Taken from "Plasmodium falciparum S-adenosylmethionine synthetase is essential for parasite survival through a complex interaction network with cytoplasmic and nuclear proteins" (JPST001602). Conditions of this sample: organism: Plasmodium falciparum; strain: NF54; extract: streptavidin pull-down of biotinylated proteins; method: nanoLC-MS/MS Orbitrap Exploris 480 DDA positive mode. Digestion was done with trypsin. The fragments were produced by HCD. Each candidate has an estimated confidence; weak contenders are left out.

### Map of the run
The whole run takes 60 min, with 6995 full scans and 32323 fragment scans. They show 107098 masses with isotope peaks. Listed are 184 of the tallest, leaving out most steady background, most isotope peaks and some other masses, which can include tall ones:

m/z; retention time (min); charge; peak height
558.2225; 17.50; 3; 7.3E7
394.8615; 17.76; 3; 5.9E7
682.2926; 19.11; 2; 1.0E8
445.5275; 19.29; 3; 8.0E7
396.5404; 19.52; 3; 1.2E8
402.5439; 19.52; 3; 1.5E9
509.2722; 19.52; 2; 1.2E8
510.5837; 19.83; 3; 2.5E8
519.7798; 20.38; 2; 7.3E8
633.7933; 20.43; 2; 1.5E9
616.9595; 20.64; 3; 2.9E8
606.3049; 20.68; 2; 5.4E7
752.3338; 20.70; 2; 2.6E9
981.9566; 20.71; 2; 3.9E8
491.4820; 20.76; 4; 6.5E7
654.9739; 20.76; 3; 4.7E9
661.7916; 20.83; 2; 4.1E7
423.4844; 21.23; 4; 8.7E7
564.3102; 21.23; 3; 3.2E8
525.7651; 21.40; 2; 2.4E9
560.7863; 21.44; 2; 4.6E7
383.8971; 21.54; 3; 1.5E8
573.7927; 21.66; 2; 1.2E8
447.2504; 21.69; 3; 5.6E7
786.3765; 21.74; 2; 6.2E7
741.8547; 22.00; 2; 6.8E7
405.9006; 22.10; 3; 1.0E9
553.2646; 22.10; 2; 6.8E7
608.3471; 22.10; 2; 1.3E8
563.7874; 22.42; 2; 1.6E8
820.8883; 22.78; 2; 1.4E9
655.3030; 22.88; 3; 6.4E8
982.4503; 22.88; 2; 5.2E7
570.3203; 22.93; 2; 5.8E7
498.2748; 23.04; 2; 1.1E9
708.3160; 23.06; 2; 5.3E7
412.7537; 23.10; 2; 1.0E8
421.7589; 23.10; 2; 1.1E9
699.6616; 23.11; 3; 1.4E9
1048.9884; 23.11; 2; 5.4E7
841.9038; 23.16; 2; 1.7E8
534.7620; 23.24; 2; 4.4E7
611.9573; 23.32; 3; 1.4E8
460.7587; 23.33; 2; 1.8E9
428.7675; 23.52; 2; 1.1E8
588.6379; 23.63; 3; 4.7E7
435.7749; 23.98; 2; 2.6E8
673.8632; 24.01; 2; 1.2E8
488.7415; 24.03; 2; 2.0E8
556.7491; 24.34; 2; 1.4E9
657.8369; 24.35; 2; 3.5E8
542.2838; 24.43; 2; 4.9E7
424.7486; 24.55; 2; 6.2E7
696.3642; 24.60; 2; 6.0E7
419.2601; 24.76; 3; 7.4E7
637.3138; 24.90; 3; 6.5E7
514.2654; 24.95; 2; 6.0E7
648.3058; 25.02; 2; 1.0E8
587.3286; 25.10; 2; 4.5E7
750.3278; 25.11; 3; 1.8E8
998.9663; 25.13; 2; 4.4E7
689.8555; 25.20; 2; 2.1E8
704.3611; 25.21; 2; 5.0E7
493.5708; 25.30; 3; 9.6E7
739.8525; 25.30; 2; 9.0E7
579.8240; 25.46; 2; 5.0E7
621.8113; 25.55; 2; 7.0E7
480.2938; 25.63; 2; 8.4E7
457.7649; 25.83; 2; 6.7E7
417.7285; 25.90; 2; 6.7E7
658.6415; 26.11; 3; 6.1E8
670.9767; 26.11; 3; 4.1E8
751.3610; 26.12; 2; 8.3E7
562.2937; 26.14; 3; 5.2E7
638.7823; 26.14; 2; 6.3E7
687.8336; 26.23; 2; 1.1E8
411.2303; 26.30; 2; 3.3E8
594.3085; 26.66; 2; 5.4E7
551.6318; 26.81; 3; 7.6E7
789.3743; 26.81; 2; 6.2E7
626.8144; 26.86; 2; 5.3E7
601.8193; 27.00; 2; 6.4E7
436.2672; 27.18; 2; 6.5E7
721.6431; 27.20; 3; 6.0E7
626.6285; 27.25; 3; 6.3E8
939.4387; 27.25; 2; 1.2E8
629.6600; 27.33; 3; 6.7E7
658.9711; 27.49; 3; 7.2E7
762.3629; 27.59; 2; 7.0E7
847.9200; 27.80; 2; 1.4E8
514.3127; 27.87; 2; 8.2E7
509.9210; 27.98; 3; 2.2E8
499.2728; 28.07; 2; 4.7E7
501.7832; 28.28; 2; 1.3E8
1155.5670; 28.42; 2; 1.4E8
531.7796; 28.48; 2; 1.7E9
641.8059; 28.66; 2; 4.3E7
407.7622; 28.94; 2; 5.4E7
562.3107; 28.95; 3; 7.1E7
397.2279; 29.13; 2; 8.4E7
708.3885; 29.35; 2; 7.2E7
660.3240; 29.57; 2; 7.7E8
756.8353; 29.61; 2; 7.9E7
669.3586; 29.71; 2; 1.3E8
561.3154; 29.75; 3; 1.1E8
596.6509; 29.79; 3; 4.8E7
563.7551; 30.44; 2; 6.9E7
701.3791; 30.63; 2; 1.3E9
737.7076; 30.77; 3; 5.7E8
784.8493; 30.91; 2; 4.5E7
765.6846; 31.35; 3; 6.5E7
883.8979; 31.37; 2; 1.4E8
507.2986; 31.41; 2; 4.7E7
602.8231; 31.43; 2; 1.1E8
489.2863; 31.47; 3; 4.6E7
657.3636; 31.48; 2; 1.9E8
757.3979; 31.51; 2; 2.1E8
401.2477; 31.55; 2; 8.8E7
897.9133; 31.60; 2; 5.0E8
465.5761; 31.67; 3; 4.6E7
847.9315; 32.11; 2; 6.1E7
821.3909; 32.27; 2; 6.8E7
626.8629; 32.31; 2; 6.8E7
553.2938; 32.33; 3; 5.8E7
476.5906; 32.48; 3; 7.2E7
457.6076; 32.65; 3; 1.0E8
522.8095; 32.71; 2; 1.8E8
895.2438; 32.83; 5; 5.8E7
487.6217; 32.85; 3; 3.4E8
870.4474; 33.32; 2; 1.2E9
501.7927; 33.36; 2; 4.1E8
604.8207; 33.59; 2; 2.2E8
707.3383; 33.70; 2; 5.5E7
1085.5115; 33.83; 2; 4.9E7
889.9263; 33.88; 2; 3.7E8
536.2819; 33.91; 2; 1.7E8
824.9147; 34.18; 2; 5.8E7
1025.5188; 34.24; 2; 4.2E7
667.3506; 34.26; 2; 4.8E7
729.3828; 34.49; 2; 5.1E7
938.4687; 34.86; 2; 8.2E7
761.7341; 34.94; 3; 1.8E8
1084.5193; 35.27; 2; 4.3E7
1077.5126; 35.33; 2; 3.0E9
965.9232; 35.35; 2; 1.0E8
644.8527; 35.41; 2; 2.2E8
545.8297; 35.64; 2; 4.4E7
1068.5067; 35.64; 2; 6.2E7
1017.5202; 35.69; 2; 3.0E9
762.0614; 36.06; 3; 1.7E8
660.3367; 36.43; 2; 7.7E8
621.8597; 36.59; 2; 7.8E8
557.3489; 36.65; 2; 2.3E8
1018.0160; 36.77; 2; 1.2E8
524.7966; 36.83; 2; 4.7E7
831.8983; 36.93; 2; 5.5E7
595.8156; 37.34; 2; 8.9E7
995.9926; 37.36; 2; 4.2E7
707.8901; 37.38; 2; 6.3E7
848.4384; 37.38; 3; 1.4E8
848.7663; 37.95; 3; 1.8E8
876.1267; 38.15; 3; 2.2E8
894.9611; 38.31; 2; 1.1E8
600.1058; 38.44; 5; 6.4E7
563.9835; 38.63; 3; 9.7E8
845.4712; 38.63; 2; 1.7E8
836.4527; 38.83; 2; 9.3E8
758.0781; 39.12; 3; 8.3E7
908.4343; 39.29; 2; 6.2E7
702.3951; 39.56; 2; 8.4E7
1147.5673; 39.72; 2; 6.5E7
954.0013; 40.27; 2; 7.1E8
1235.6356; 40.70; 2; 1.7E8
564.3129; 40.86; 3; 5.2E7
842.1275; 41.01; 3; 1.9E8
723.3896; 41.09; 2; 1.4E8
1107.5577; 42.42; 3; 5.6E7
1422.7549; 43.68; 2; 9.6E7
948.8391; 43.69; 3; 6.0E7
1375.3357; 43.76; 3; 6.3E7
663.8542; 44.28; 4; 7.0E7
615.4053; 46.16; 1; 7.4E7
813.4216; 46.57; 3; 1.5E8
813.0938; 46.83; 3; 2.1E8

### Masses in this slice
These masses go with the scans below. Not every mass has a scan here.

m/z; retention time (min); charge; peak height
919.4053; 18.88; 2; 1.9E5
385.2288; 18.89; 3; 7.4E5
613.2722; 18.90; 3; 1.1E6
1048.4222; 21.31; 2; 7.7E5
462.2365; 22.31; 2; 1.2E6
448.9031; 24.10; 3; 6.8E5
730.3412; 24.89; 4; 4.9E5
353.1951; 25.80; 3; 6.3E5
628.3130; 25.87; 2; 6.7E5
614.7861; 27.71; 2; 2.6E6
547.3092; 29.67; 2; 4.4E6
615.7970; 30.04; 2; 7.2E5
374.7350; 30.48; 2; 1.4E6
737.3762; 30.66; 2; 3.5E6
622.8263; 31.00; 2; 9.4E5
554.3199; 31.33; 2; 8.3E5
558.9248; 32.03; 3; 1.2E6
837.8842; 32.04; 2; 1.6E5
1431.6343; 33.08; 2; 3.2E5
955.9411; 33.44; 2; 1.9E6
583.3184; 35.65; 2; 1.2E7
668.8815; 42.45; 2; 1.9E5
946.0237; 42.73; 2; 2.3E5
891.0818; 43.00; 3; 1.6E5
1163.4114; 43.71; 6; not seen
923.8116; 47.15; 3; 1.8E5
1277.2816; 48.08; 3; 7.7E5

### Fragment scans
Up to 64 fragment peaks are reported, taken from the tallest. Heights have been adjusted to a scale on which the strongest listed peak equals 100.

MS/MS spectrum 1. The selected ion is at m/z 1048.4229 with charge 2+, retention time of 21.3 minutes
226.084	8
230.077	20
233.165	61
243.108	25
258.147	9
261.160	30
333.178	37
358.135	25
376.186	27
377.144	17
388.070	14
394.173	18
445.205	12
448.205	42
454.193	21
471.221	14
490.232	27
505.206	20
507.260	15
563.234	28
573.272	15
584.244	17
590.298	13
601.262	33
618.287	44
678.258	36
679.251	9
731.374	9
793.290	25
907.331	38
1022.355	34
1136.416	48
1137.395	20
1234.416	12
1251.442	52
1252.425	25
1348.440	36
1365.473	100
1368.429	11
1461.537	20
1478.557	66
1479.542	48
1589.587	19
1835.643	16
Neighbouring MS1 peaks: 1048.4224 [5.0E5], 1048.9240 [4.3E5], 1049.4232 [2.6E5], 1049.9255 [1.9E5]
Fragment annotation:
333.178: y3
448.205: y4
563.234: y5
678.258: y6
793.290: y7
907.331: y8
1022.355: y9
1136.416: y10
1251.442: y11
1365.473: y12
1478.557: y13
261.160: b2
376.186: b3
490.232: b4
618.287: b5
731.374: b6
258.147: y2-H2O
1234.416: y11-NH3
1348.440: y12-NH3
1461.537: y13-NH3
1589.587: y14-NH3
601.262: b5-NH3
233.165: a2
590.298: a5
230.077: internal DN
243.108: internal NQ
358.135: internal DNQ
377.144: internal FDN
471.221: internal DNQL
505.206: internal FDNQ
Putative IDs:
1) IFDNQLNDNDNDDDDGEK (prob. 0.99)

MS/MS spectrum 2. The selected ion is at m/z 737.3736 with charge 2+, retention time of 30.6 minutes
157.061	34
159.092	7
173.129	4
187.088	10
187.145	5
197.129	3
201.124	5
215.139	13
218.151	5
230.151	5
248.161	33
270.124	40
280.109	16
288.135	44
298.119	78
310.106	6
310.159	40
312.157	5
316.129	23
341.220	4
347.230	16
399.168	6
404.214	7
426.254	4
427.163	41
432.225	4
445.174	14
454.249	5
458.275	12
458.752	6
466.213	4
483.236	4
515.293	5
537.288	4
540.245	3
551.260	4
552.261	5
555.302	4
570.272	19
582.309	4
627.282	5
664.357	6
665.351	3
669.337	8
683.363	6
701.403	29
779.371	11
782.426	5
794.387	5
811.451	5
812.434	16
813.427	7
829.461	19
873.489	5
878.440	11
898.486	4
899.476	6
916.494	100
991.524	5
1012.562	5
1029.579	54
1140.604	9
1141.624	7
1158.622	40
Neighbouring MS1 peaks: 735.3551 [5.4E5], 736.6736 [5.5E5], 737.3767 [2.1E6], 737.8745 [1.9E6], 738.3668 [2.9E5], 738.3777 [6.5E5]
Fragment annotation:
248.161: y2
347.230: y3
701.403: y4
829.461: y5
916.494: y6
458.752: y6++
1029.579: y7
515.293: y7++
1158.622: y8
316.129: b2
445.174: b3
230.151: y2-H2O
811.451: y5-H2O
812.434: y5-NH3
898.486: y6-H2O
899.476: y6-NH3
1140.604: y8-H2O
298.119: b2-H2O
427.163: b3-H2O
540.245: b4-H2O
627.282: b5-H2O
288.135: a2
173.129: internal LS-CO
201.124: internal LS
426.254: internal K[+226.0776]V-CO
454.249: internal K[+226.0776]V
483.236: internal QK[+226.0776]
537.288: internal K[+226.0776]VT-H2O
552.261: internal SQK[+226.0776]-H2O
555.302: internal K[+226.0776]VT
570.272: internal SQK[+226.0776]
582.309: internal QK[+226.0776]V
669.337: internal SQK[+226.0776]V
159.092: imm(W)
Putative IDs:
1) EWELSQK[+226.0776]VTK (prob. 0.90)

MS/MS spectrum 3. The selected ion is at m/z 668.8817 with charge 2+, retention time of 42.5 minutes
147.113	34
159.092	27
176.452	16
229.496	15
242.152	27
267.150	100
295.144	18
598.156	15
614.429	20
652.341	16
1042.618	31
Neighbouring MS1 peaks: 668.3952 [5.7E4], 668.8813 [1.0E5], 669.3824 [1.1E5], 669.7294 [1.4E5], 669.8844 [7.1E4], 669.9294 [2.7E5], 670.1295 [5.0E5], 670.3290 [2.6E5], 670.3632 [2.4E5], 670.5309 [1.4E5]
Fragment annotation:
147.113: y1
614.429: y5
1042.618: y9
295.144: b2
267.150: a2
242.152: internal IQ
Putative IDs:
1) FFEDAIIQIIK (prob. 0.90)

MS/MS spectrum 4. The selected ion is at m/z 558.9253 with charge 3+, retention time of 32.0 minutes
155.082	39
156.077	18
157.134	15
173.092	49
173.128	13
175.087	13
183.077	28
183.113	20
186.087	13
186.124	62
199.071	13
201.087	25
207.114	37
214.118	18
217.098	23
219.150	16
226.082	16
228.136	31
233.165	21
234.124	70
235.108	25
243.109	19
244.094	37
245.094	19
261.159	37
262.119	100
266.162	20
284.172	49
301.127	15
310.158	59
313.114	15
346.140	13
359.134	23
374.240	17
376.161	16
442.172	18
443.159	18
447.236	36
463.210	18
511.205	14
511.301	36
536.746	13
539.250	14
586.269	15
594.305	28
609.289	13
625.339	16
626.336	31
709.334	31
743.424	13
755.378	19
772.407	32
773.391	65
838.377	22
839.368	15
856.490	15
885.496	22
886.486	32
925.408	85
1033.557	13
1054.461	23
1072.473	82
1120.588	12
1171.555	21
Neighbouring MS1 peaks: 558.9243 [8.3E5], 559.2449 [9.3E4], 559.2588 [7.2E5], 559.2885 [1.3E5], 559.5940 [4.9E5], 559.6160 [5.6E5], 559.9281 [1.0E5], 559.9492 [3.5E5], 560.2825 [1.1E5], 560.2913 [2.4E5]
Fragment annotation:
284.172: y2
447.236: y3
594.305: y4
709.334: y5
838.377: y6
925.408: y7
463.210: y7++
1072.473: y8
536.746: y8++
1171.555: y9
586.269: y9++
243.109: b3
266.162: y2-H2O
1054.461: y8-H2O
226.082: b3-NH3
376.161: internal NFN
Putative IDs:
1) GANFNVFSEDFYHK (prob. 0.99)
Probably co-isolated: EALNESFLFNHLNK, 3+, precursor 559.29. Ions: b2 201.087, y2 261.159, y3 374.240, y4 511.301, y5 625.339, y6 772.407, y7 885.496

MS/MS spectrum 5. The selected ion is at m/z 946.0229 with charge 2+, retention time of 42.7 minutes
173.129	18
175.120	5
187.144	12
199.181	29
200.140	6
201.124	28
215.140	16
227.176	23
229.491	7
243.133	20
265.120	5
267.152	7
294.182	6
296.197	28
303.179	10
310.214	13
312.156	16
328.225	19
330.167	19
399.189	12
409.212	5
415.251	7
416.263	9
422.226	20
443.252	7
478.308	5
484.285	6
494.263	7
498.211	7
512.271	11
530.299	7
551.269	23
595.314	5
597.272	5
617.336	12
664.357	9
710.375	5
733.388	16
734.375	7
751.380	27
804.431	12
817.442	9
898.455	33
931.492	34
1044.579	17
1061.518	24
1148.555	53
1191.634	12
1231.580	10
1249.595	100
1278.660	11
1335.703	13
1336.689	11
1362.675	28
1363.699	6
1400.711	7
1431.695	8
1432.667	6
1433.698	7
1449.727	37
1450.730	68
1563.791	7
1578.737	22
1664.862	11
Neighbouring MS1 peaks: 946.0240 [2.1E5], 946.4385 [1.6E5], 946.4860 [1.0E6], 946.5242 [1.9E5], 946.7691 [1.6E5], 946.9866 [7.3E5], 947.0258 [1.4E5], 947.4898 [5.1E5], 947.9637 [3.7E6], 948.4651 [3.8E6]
Fragment annotation:
175.120: y1
303.179: y3
416.263: y4
530.299: y5
617.336: y6
817.442: y8
931.492: y9
1044.579: y10
1191.634: y11
1278.660: y12
1335.703: y13
1450.730: y14
1563.791: y15
1664.862: y16
227.176: b2
328.225: b3
1433.698: y14-NH3
310.214: b3-H2O
199.181: a2
312.156: internal TLN[+0.9840]-H2O
330.167: internal TLN[+0.9840]
443.252: internal ITLN[+0.9840]
Putative IDs:
1) LITLN[+0.9840]GSFINSLSNIAGR (prob. 0.98)

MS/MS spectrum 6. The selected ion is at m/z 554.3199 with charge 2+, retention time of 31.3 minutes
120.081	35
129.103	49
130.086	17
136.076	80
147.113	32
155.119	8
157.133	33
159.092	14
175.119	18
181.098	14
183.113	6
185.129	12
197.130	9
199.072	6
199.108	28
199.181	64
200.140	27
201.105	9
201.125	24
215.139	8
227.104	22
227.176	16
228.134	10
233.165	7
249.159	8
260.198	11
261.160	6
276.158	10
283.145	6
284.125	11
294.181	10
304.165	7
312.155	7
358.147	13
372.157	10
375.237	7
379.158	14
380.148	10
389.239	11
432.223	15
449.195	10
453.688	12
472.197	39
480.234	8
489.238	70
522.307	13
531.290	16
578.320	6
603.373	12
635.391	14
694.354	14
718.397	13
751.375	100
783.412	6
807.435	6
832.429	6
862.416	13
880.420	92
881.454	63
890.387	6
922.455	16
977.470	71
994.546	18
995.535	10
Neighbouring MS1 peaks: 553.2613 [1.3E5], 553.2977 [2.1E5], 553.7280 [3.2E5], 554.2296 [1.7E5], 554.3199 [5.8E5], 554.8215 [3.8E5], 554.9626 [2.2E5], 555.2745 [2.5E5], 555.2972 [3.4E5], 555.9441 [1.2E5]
Fragment annotation:
147.113: y1
276.158: y2
389.239: y3
603.373: y5
718.397: y6
881.454: y7
994.546: y8
227.176: b2
129.103: y1-H2O
130.086: y1-NH3
432.223: y7-H2O++
199.181: a2
380.148: internal YDT
136.076: imm(Y)
Putative IDs:
1) ILYDTLLEK (prob. 0.99)

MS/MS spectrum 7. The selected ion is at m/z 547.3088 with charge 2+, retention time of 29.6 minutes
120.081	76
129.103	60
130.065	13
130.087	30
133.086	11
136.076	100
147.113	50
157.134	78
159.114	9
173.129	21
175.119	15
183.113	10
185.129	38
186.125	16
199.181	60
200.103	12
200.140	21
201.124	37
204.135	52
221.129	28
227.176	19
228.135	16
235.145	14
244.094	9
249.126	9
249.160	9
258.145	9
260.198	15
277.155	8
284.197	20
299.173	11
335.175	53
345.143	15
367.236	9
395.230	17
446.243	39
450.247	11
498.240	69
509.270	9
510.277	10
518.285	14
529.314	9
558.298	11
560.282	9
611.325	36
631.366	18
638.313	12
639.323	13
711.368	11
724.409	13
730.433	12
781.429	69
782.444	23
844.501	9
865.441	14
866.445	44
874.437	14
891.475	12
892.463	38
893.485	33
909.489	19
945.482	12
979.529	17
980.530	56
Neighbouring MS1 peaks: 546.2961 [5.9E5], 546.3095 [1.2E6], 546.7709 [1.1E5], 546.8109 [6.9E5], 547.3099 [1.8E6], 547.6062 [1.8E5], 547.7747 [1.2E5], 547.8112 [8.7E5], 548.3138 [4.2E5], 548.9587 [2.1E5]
Fragment annotation:
147.113: y1
204.135: y2
335.175: y3
498.240: y4
611.325: y5
724.409: y6
781.429: y7
909.489: y8
980.530: y9
185.129: b2
129.103: y1-H2O
130.087: y1-NH3
186.125: y2-H2O
892.463: y8-NH3
157.134: a2
199.181: internal LL-CO
200.103: internal AQ
227.176: internal LL
249.160: internal LY-CO
277.155: internal LY
284.197: internal GLL
299.173: internal QGL
136.076: imm(Y)
Putative IDs:
1) LAQGLLYMGK (prob. 0.99)

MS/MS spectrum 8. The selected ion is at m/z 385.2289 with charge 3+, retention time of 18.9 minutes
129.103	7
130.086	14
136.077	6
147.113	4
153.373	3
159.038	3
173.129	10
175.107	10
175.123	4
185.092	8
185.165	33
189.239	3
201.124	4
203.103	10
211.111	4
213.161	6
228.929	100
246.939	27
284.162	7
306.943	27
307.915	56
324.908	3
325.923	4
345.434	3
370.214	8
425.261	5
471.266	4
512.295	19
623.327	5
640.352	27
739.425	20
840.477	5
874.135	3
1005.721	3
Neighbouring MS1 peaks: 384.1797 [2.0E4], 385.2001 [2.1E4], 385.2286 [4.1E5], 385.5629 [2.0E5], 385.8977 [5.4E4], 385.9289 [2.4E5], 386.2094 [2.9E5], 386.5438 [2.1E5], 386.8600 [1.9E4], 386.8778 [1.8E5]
Fragment annotation:
425.261: y3
512.295: y4
640.352: y5
739.425: y6
370.214: y6++
840.477: y7
471.266: y8++
213.161: b2
623.327: y5-NH3
185.165: a2
Putative IDs:
1) LVTTVQSHIR (prob. 0.99)

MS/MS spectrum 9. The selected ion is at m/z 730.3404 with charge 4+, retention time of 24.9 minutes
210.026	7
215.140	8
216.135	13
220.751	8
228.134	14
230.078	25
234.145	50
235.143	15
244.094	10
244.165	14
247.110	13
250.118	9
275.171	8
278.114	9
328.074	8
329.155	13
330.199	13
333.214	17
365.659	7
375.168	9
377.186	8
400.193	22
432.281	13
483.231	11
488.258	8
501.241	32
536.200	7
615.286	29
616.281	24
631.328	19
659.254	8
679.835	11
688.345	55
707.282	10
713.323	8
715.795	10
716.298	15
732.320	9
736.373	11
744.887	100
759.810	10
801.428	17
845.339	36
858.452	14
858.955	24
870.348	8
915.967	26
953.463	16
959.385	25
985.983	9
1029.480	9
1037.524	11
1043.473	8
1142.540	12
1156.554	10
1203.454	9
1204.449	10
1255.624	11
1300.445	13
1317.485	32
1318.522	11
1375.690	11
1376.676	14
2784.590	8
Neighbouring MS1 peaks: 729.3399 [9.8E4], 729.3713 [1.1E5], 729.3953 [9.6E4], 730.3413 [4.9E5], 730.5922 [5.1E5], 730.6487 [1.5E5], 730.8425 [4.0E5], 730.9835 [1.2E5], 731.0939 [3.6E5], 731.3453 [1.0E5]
Fragment annotation:
234.145: y2
333.214: y3
432.281: y4
631.328: y11++
1375.690: y12
688.345: y12++
744.887: y13++
801.428: y14++
858.452: y15++
915.967: y16++
329.155: b3
400.193: b4
501.241: b5
615.286: b6
365.659: b7++
845.339: b8
959.385: b9
1203.454: b11
1317.485: b12
659.254: b12++
715.795: b13++
216.135: y2-H2O
679.835: y12-NH3++
736.373: y13-NH3++
483.231: b5-H2O
536.200: b10-NH3++
707.282: b13-NH3++
228.134: internal NI
230.078: internal ND
244.094: internal NE
716.298: b13++ isotope
858.955: y15++ isotope
1204.449: b11 isotope
Putative IDs:
1) RGDATNDDNEDNIINSNDDRLEVVSK (prob. 0.99)

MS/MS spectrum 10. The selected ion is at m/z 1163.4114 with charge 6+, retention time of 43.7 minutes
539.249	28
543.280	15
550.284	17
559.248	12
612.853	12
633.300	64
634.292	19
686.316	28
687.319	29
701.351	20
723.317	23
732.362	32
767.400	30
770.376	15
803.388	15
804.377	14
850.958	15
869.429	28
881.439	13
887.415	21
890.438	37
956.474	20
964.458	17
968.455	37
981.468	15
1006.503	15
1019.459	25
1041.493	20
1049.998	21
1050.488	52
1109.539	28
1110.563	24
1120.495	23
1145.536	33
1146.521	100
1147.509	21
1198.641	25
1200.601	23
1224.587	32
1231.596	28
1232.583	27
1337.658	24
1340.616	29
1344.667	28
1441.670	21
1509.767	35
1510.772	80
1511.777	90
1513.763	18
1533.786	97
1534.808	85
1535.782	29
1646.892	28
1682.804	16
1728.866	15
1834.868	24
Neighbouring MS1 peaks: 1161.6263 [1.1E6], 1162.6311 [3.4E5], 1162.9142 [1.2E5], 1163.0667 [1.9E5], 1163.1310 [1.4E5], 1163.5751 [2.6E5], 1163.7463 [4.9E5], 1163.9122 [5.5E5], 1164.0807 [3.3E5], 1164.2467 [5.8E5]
Fragment annotation: none
Putative IDs: no reliable match

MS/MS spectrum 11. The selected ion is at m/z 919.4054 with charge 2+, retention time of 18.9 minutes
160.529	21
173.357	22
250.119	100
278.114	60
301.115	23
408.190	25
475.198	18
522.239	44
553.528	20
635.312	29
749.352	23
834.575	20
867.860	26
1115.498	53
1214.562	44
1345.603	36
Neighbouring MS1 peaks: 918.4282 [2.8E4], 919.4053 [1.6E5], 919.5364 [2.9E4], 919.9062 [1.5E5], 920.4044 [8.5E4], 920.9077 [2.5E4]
Fragment annotation:
408.190: y3
522.239: y4
635.312: y5
749.352: y6
1115.498: y9
1214.562: y10
1345.603: y11
278.114: b2
475.198: b4-H2O
250.119: a2
Putative IDs:
1) NYNTMVNDHNINC[+57.0215]TK (prob. 0.99)

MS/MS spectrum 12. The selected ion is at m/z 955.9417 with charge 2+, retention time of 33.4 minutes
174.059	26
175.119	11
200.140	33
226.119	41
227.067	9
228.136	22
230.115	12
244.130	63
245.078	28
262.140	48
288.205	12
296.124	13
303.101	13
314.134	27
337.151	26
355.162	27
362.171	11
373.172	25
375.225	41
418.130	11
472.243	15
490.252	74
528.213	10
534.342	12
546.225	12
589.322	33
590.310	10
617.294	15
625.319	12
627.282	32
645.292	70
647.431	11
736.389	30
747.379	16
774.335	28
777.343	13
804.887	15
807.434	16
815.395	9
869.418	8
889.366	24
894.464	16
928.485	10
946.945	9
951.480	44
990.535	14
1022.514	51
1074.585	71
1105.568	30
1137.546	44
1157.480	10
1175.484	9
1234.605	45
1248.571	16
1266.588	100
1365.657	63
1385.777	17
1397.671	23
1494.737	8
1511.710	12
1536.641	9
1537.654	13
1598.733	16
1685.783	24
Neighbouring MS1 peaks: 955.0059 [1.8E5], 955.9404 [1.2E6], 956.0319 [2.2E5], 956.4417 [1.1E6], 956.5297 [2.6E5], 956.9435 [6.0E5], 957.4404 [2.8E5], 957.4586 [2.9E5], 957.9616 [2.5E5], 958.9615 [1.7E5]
Fragment annotation:
262.140: y2
375.225: y3
490.252: y4
589.322: y5
736.389: y6
807.434: y7
894.464: y8
951.480: y9
1022.514: y10
1137.546: y11
1266.588: y12
1365.657: y13
747.379: y14++
804.887: y15++
869.418: y16++
174.059: b1
303.101: b2
418.130: b3
546.225: b4
645.292: b5
774.335: b6
889.366: b7
1175.484: b11
244.130: y2-H2O
472.243: y4-H2O
1248.571: y12-H2O
528.213: b4-H2O
627.282: b5-H2O
1157.480: b11-H2O
617.294: a5
227.067: internal ED-H2O
245.078: internal ED
355.162: internal EDK-H2O
362.171: internal FVD
373.172: internal EDK
Putative IDs:
1) [+42.0106]-MEDKVEDAGSAFVDLDK (prob. 0.99)

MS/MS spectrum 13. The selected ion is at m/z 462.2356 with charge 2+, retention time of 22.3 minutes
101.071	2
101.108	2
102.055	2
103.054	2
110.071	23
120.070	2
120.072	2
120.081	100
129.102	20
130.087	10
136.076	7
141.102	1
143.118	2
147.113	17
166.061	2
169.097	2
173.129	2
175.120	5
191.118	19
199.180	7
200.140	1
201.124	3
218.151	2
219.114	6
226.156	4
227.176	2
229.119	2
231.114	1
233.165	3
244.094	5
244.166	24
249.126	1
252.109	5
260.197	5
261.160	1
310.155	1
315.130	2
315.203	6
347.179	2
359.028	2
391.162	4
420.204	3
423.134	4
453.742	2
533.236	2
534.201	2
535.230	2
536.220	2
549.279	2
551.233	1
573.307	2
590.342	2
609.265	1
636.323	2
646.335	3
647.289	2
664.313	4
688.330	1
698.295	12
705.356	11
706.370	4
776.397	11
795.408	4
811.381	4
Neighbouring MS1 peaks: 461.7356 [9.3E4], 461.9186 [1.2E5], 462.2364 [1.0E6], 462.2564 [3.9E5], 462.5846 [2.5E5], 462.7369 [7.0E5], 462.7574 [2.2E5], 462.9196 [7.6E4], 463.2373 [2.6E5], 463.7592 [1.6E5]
Fragment annotation:
147.113: y1
244.166: y2
315.203: y3
705.356: y6
776.397: y7
219.114: b2
609.265: b5
129.102: y1-H2O
130.087: y1-NH3
226.156: y2-H2O
573.307: y5-NH3
688.330: y6-NH3
191.118: a2
141.102: internal AP-CO
169.097: internal AP
244.094: internal DQ
315.130: internal ADQ
391.162: internal DQF
101.071: imm(Q)
101.108: imm(K)
120.081: imm(F)
Putative IDs:
1) FADQFAPK (prob. 0.99)

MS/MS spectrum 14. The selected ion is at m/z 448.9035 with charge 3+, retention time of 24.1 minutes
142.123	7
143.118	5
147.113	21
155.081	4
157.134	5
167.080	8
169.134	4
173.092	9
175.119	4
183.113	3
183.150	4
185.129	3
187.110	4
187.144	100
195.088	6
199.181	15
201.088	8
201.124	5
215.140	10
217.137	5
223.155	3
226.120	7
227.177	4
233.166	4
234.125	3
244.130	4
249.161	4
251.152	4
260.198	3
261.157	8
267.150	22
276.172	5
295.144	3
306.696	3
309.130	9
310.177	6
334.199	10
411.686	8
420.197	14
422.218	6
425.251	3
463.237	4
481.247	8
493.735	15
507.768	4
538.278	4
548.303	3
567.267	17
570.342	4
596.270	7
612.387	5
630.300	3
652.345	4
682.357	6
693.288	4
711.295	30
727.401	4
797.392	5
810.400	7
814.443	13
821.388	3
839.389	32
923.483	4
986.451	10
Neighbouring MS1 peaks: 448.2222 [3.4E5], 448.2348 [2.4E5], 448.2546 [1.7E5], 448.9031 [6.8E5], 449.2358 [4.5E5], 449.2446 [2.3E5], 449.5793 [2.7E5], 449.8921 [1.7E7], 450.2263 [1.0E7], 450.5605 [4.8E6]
Fragment annotation:
147.113: y1
261.157: y2
548.303: y5
810.400: y7
923.483: y8
422.218: b4
682.357: b6
797.392: b7
244.130: y2-NH3
173.092: y3-NH3++
267.150: b3-H2O
Putative IDs:
1) LNGHIFDVSTNK (prob. 0.99)

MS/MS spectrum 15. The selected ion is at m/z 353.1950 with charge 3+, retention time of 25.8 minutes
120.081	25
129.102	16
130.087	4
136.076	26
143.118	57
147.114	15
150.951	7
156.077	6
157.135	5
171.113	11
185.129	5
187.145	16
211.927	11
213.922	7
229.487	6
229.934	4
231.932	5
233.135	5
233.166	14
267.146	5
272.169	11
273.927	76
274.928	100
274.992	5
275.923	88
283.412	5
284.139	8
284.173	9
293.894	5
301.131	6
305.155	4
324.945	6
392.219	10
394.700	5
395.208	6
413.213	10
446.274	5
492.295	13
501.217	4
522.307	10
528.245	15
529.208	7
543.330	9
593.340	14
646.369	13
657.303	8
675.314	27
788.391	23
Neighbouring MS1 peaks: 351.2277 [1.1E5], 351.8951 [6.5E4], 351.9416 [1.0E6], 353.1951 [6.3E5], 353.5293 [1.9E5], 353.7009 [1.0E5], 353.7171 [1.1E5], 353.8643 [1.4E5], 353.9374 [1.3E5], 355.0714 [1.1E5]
Fragment annotation:
147.114: y1
284.173: y2
413.213: y3
528.245: y4
675.314: y5
788.391: y6
394.700: y6++
130.087: y1-NH3
267.146: y2-NH3
395.208: y3-H2O
657.303: y5-H2O
129.102: a2
529.208: internal FDEH
120.081: imm(F)
Putative IDs:
1) VGILFDEHK (prob. 0.99)

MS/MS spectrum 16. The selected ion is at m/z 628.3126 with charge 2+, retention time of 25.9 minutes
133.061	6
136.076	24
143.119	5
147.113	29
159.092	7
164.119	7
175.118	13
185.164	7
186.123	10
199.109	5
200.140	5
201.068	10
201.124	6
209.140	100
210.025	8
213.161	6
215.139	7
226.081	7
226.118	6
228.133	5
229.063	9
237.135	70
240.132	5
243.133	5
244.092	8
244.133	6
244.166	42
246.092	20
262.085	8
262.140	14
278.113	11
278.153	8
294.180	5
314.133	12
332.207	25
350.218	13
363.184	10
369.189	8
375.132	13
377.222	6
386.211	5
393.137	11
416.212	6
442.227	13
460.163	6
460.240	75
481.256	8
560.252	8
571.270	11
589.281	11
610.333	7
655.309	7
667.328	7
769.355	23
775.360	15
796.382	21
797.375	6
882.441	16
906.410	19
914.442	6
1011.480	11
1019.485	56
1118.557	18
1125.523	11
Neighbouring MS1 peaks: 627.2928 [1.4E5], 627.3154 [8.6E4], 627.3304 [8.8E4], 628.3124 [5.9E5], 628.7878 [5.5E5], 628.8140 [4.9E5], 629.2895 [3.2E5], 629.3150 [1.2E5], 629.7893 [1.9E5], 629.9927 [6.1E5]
Fragment annotation:
147.113: y1
262.140: y2
363.184: y3
460.240: y4
589.281: y5
775.360: y6
906.410: y7
1019.485: y8
1118.557: y9
237.135: b2
350.218: b3
481.256: b4
667.328: b5
796.382: b6
244.133: y2-H2O
442.227: y4-H2O
571.270: y5-H2O
332.207: b3-H2O
209.140: a2
185.164: internal VL-CO
199.109: internal PT
213.161: internal VL
314.133: internal PTD
560.252: internal LMWE
159.092: imm(W)
Putative IDs:
1) HVLMWEPTDK (prob. 0.99)
Probably co-isolated: MNEINYDVMK, 2+, precursor 628.79. Ions: b2 246.092, y2 278.153, b3 375.132, y3 377.222, y5 655.309, y6 769.355, y7 882.441, y8 1011.480, y9 1125.523

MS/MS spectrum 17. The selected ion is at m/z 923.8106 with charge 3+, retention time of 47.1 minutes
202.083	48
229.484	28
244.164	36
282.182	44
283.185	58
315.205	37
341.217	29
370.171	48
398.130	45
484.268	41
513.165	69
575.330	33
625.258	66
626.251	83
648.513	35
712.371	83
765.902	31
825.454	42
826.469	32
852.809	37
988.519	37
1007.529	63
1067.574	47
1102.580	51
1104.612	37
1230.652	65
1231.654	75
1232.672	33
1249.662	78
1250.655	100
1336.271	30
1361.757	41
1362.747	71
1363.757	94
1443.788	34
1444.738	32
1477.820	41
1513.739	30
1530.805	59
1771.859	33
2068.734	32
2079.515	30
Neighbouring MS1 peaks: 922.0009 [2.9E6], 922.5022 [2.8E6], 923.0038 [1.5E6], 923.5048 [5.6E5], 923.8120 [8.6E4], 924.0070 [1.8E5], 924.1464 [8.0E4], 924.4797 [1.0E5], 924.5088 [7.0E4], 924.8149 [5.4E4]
Fragment annotation:
712.371: y6
825.454: y7
1067.574: y9
1230.652: y10
1530.805: y13
765.902: y13++
1007.529: y17++
1513.739: y13-NH3
398.130: b4-H2O
513.165: b5-NH3
625.258: b6-H2O
626.251: b6-NH3
341.217: internal NLI
1231.654: y10 isotope
Putative IDs:
1) EGNDNLILEQLSNVYEIIHSNNLK (prob. 0.90)

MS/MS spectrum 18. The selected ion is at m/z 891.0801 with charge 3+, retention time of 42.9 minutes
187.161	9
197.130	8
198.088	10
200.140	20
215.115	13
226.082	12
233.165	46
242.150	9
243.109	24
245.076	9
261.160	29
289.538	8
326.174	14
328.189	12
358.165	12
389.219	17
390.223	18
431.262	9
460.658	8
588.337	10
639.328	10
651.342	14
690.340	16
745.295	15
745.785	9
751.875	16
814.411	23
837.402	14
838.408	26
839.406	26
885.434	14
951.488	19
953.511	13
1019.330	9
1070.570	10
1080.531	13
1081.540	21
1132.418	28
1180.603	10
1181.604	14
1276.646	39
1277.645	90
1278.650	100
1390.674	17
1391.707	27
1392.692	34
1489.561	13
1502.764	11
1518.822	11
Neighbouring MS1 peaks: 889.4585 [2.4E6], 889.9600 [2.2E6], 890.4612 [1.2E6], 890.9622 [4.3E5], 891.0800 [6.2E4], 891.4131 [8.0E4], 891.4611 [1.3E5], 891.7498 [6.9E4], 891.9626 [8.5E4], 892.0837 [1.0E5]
Fragment annotation:
431.262: y4
651.342: y6
326.174: y6++
814.411: y7
885.434: y8
1019.330: b8
1132.418: b9
1489.561: b12
745.295: b12++
Putative IDs:
1) SDIMHC[+57.0215]C[+57.0215]DIIEDIAIAYGYGNIK (prob. 0.90)

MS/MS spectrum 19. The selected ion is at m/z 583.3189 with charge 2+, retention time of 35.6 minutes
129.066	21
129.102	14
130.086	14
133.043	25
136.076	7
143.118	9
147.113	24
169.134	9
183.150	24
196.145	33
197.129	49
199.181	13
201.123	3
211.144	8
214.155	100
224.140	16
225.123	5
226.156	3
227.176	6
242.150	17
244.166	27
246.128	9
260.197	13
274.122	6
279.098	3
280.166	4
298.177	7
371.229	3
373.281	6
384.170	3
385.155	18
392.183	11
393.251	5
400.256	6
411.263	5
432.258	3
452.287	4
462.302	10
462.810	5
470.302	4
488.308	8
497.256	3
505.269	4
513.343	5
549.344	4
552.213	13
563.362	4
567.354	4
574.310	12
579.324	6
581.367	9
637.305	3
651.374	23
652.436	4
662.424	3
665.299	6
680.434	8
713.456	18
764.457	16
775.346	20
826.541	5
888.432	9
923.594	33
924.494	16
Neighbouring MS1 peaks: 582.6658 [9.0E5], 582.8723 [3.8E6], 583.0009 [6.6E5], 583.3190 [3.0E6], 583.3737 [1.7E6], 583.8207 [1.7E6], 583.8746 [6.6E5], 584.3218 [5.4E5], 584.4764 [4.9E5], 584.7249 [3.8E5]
Fragment annotation:
147.113: y1
260.197: y2
373.281: y3
488.308: y4
651.374: y5
764.457: y6
924.494: y7
242.150: b2
129.102: y1-H2O
130.086: y1-NH3
470.302: y4-H2O
224.140: b2-H2O
225.123: b2-NH3
384.170: b3-H2O
385.155: b3-NH3
497.256: b4-H2O
775.346: b6-H2O
888.432: b7-H2O
214.155: a2
574.310: parent-H2O++
199.181: internal II-CO
227.176: internal II
246.128: internal IC[+57.0215]-CO
274.122: internal IC[+57.0215]
279.098: internal YD
392.183: internal LYD
505.269: internal LYDI
552.213: internal C[+57.0215]LYD
133.043: imm(C(cam))
136.076: imm(Y)
Putative IDs:
1) QIC[+57.0215]LYDIIK (prob. 0.99)
Probably co-isolated: QIPISIIGVPK, 2+, precursor 582.87. Ions: y2 244.166, y4 400.256, b4 452.287, y5 513.343, y7 713.456, y8 826.541, y9 923.594

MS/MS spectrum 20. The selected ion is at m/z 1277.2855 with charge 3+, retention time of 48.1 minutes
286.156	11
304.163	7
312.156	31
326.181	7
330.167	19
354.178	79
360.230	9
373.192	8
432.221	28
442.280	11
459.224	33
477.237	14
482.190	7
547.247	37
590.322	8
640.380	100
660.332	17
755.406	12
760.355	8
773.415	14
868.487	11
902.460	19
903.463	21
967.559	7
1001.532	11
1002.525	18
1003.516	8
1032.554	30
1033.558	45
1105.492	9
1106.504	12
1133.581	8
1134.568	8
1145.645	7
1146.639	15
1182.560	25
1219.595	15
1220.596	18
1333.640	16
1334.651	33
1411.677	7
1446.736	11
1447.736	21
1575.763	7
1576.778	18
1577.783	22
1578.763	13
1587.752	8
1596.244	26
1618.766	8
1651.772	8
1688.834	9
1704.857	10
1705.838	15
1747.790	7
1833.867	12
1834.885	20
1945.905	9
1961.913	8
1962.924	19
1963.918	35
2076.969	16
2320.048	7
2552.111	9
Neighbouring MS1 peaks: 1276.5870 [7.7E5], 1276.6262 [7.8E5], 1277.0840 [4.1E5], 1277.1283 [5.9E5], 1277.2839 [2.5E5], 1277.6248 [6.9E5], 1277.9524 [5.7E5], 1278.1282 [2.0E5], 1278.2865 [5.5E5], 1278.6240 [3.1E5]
Fragment annotation: none
Putative IDs: unidentified
Seems to contain ions of: DLTFIEEQEINSMVELIDQER, 2+, precursor 1276.12. Ions: y2 304.163, b3 330.167, y3 432.221, b4 477.237, y4 547.247, b5 590.322, y5 660.332, y6 773.415, y7 902.460, y8 1001.532, y10 1219.595, y11 1333.640, y13 1575.763, y16 1961.913

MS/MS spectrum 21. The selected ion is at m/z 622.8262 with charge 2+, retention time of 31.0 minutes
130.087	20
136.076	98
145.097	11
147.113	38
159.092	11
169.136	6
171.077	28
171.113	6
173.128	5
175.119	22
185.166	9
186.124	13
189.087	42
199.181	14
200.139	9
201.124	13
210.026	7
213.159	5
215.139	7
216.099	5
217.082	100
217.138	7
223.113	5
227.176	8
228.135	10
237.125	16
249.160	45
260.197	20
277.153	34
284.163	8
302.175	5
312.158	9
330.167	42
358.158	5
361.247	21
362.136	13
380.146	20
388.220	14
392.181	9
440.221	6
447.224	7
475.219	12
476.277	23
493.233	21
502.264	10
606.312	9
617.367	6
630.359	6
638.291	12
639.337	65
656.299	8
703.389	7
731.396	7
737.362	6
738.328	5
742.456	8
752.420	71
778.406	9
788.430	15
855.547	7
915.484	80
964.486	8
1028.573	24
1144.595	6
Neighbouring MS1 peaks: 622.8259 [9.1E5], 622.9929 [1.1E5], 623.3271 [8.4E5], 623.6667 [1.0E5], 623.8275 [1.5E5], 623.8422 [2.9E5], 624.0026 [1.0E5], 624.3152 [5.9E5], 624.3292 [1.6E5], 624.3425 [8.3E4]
Fragment annotation:
147.113: y1
260.197: y2
361.247: y3
476.277: y4
639.337: y5
752.420: y6
915.484: y7
1028.573: y8
217.082: b2
330.167: b3
493.233: b4
606.312: b5
130.087: y1-NH3
312.158: b3-H2O
475.219: b4-H2O
189.087: a2
302.175: a3
215.139: internal TL
249.160: internal IY-CO
277.153: internal IY
362.136: internal YDT-H2O
380.146: internal YDT
392.181: internal DIY
440.221: internal YIY
136.076: imm(Y)
Putative IDs:
1) TDIYIYDTLK (prob. 0.99)

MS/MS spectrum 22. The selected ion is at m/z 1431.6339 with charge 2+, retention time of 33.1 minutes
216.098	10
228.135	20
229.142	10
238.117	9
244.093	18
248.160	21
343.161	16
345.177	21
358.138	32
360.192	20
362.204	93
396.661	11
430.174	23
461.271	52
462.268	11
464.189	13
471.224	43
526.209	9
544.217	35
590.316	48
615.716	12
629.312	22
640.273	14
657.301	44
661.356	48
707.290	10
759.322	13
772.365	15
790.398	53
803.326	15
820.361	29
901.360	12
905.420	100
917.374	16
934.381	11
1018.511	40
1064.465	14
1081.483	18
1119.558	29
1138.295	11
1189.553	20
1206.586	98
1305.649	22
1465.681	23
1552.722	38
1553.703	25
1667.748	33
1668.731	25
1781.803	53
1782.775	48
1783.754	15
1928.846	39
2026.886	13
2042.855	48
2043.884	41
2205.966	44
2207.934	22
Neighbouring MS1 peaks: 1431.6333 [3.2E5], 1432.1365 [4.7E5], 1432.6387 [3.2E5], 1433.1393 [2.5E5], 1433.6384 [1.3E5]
Fragment annotation:
248.160: y2
362.204: y3
461.271: y4
590.316: y5
661.356: y6
790.398: y7
905.420: y8
1018.511: y9
1119.558: y10
1206.586: y11
1305.649: y12
1465.681: y13
1552.722: y14
1667.748: y15
1781.803: y16
1928.846: y17
2205.966: y19
228.135: b2
343.161: b3
471.224: b4
657.301: b5
820.361: b6
1081.483: b8
345.177: y3-NH3
1189.553: y11-NH3
640.273: b5-NH3
803.326: b6-NH3
917.374: b7-NH3
1064.465: b8-NH3
216.098: internal NT
244.093: internal DQ
358.138: internal NDQ
430.174: internal DQW
544.217: internal NDQW
Putative IDs:
1) LNDQWYNFNDSC[+57.0215]VSTIDEAEVNTK (prob. 0.99)

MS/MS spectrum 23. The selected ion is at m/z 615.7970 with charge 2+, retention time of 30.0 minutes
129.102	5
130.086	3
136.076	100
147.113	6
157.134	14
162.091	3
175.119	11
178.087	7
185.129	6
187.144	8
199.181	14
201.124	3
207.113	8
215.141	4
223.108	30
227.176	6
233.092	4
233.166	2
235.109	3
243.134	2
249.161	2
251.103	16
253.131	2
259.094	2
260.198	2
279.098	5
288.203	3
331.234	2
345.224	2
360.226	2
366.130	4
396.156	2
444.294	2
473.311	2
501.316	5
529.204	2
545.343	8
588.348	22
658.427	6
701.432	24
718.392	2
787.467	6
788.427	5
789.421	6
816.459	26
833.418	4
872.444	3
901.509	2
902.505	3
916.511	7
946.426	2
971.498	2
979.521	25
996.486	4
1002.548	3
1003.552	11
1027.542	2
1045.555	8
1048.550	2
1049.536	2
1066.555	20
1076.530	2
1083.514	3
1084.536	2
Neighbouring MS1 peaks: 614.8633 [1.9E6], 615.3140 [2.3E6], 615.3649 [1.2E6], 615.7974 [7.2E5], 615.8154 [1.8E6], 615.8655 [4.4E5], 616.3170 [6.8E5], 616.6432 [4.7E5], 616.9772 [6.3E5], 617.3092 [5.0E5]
Fragment annotation:
147.113: y1
360.226: y3
473.311: y4
718.392: y6
833.418: y7
996.486: y8
1083.514: y9
235.109: b2
129.102: y1-H2O
130.086: y1-NH3
207.113: a2
366.130: internal SYD
136.076: imm(Y)
Putative IDs:
1) FSYDNMLNVK (prob. 0.99)
Probably co-isolated: ALEEEITVGLR, 2+, precursor 615.34. Ions: y1 175.119, b2 185.129, y2 288.203, y3 345.224, y4 444.294, y5 545.343, y6 658.427, y7 787.467, y8 916.511, y9 1045.555

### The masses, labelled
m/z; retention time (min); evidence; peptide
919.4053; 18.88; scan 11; NYNTMVNDHNINC[+57.0215]TK
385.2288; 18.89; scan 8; LVTTVQSHIR
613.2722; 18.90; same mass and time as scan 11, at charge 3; NYNTMVNDHNINC[+57.0215]TK
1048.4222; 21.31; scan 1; IFDNQLNDNDNDDDDGEK
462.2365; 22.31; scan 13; FADQFAPK
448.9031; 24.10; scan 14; LNGHIFDVSTNK
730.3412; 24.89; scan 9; RGDATNDDNEDNIINSNDDRLEVVSK
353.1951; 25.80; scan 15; VGILFDEHK
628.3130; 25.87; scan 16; HVLMWEPTDK
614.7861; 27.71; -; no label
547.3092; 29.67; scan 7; LAQGLLYMGK
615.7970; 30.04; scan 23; FSYDNMLNVK
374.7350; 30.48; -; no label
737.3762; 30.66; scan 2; EWELSQK[+226.0776]VTK
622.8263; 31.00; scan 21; TDIYIYDTLK
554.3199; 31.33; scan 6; ILYDTLLEK
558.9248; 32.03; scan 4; GANFNVFSEDFYHK
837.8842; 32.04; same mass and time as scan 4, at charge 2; GANFNVFSEDFYHK
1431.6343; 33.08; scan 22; LNDQWYNFNDSC[+57.0215]VSTIDEAEVNTK
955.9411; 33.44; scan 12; [+42.0106]-MEDKVEDAGSAFVDLDK
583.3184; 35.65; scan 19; QIC[+57.0215]LYDIIK
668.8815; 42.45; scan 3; FFEDAIIQIIK
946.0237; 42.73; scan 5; LITLN[+0.9840]GSFINSLSNIAGR
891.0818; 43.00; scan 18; SDIMHC[+57.0215]C[+57.0215]DIIEDIAIAYGYGNIK
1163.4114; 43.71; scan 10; no label
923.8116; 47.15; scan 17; EGNDNLILEQLSNVYEIIHSNNLK
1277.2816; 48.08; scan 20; no label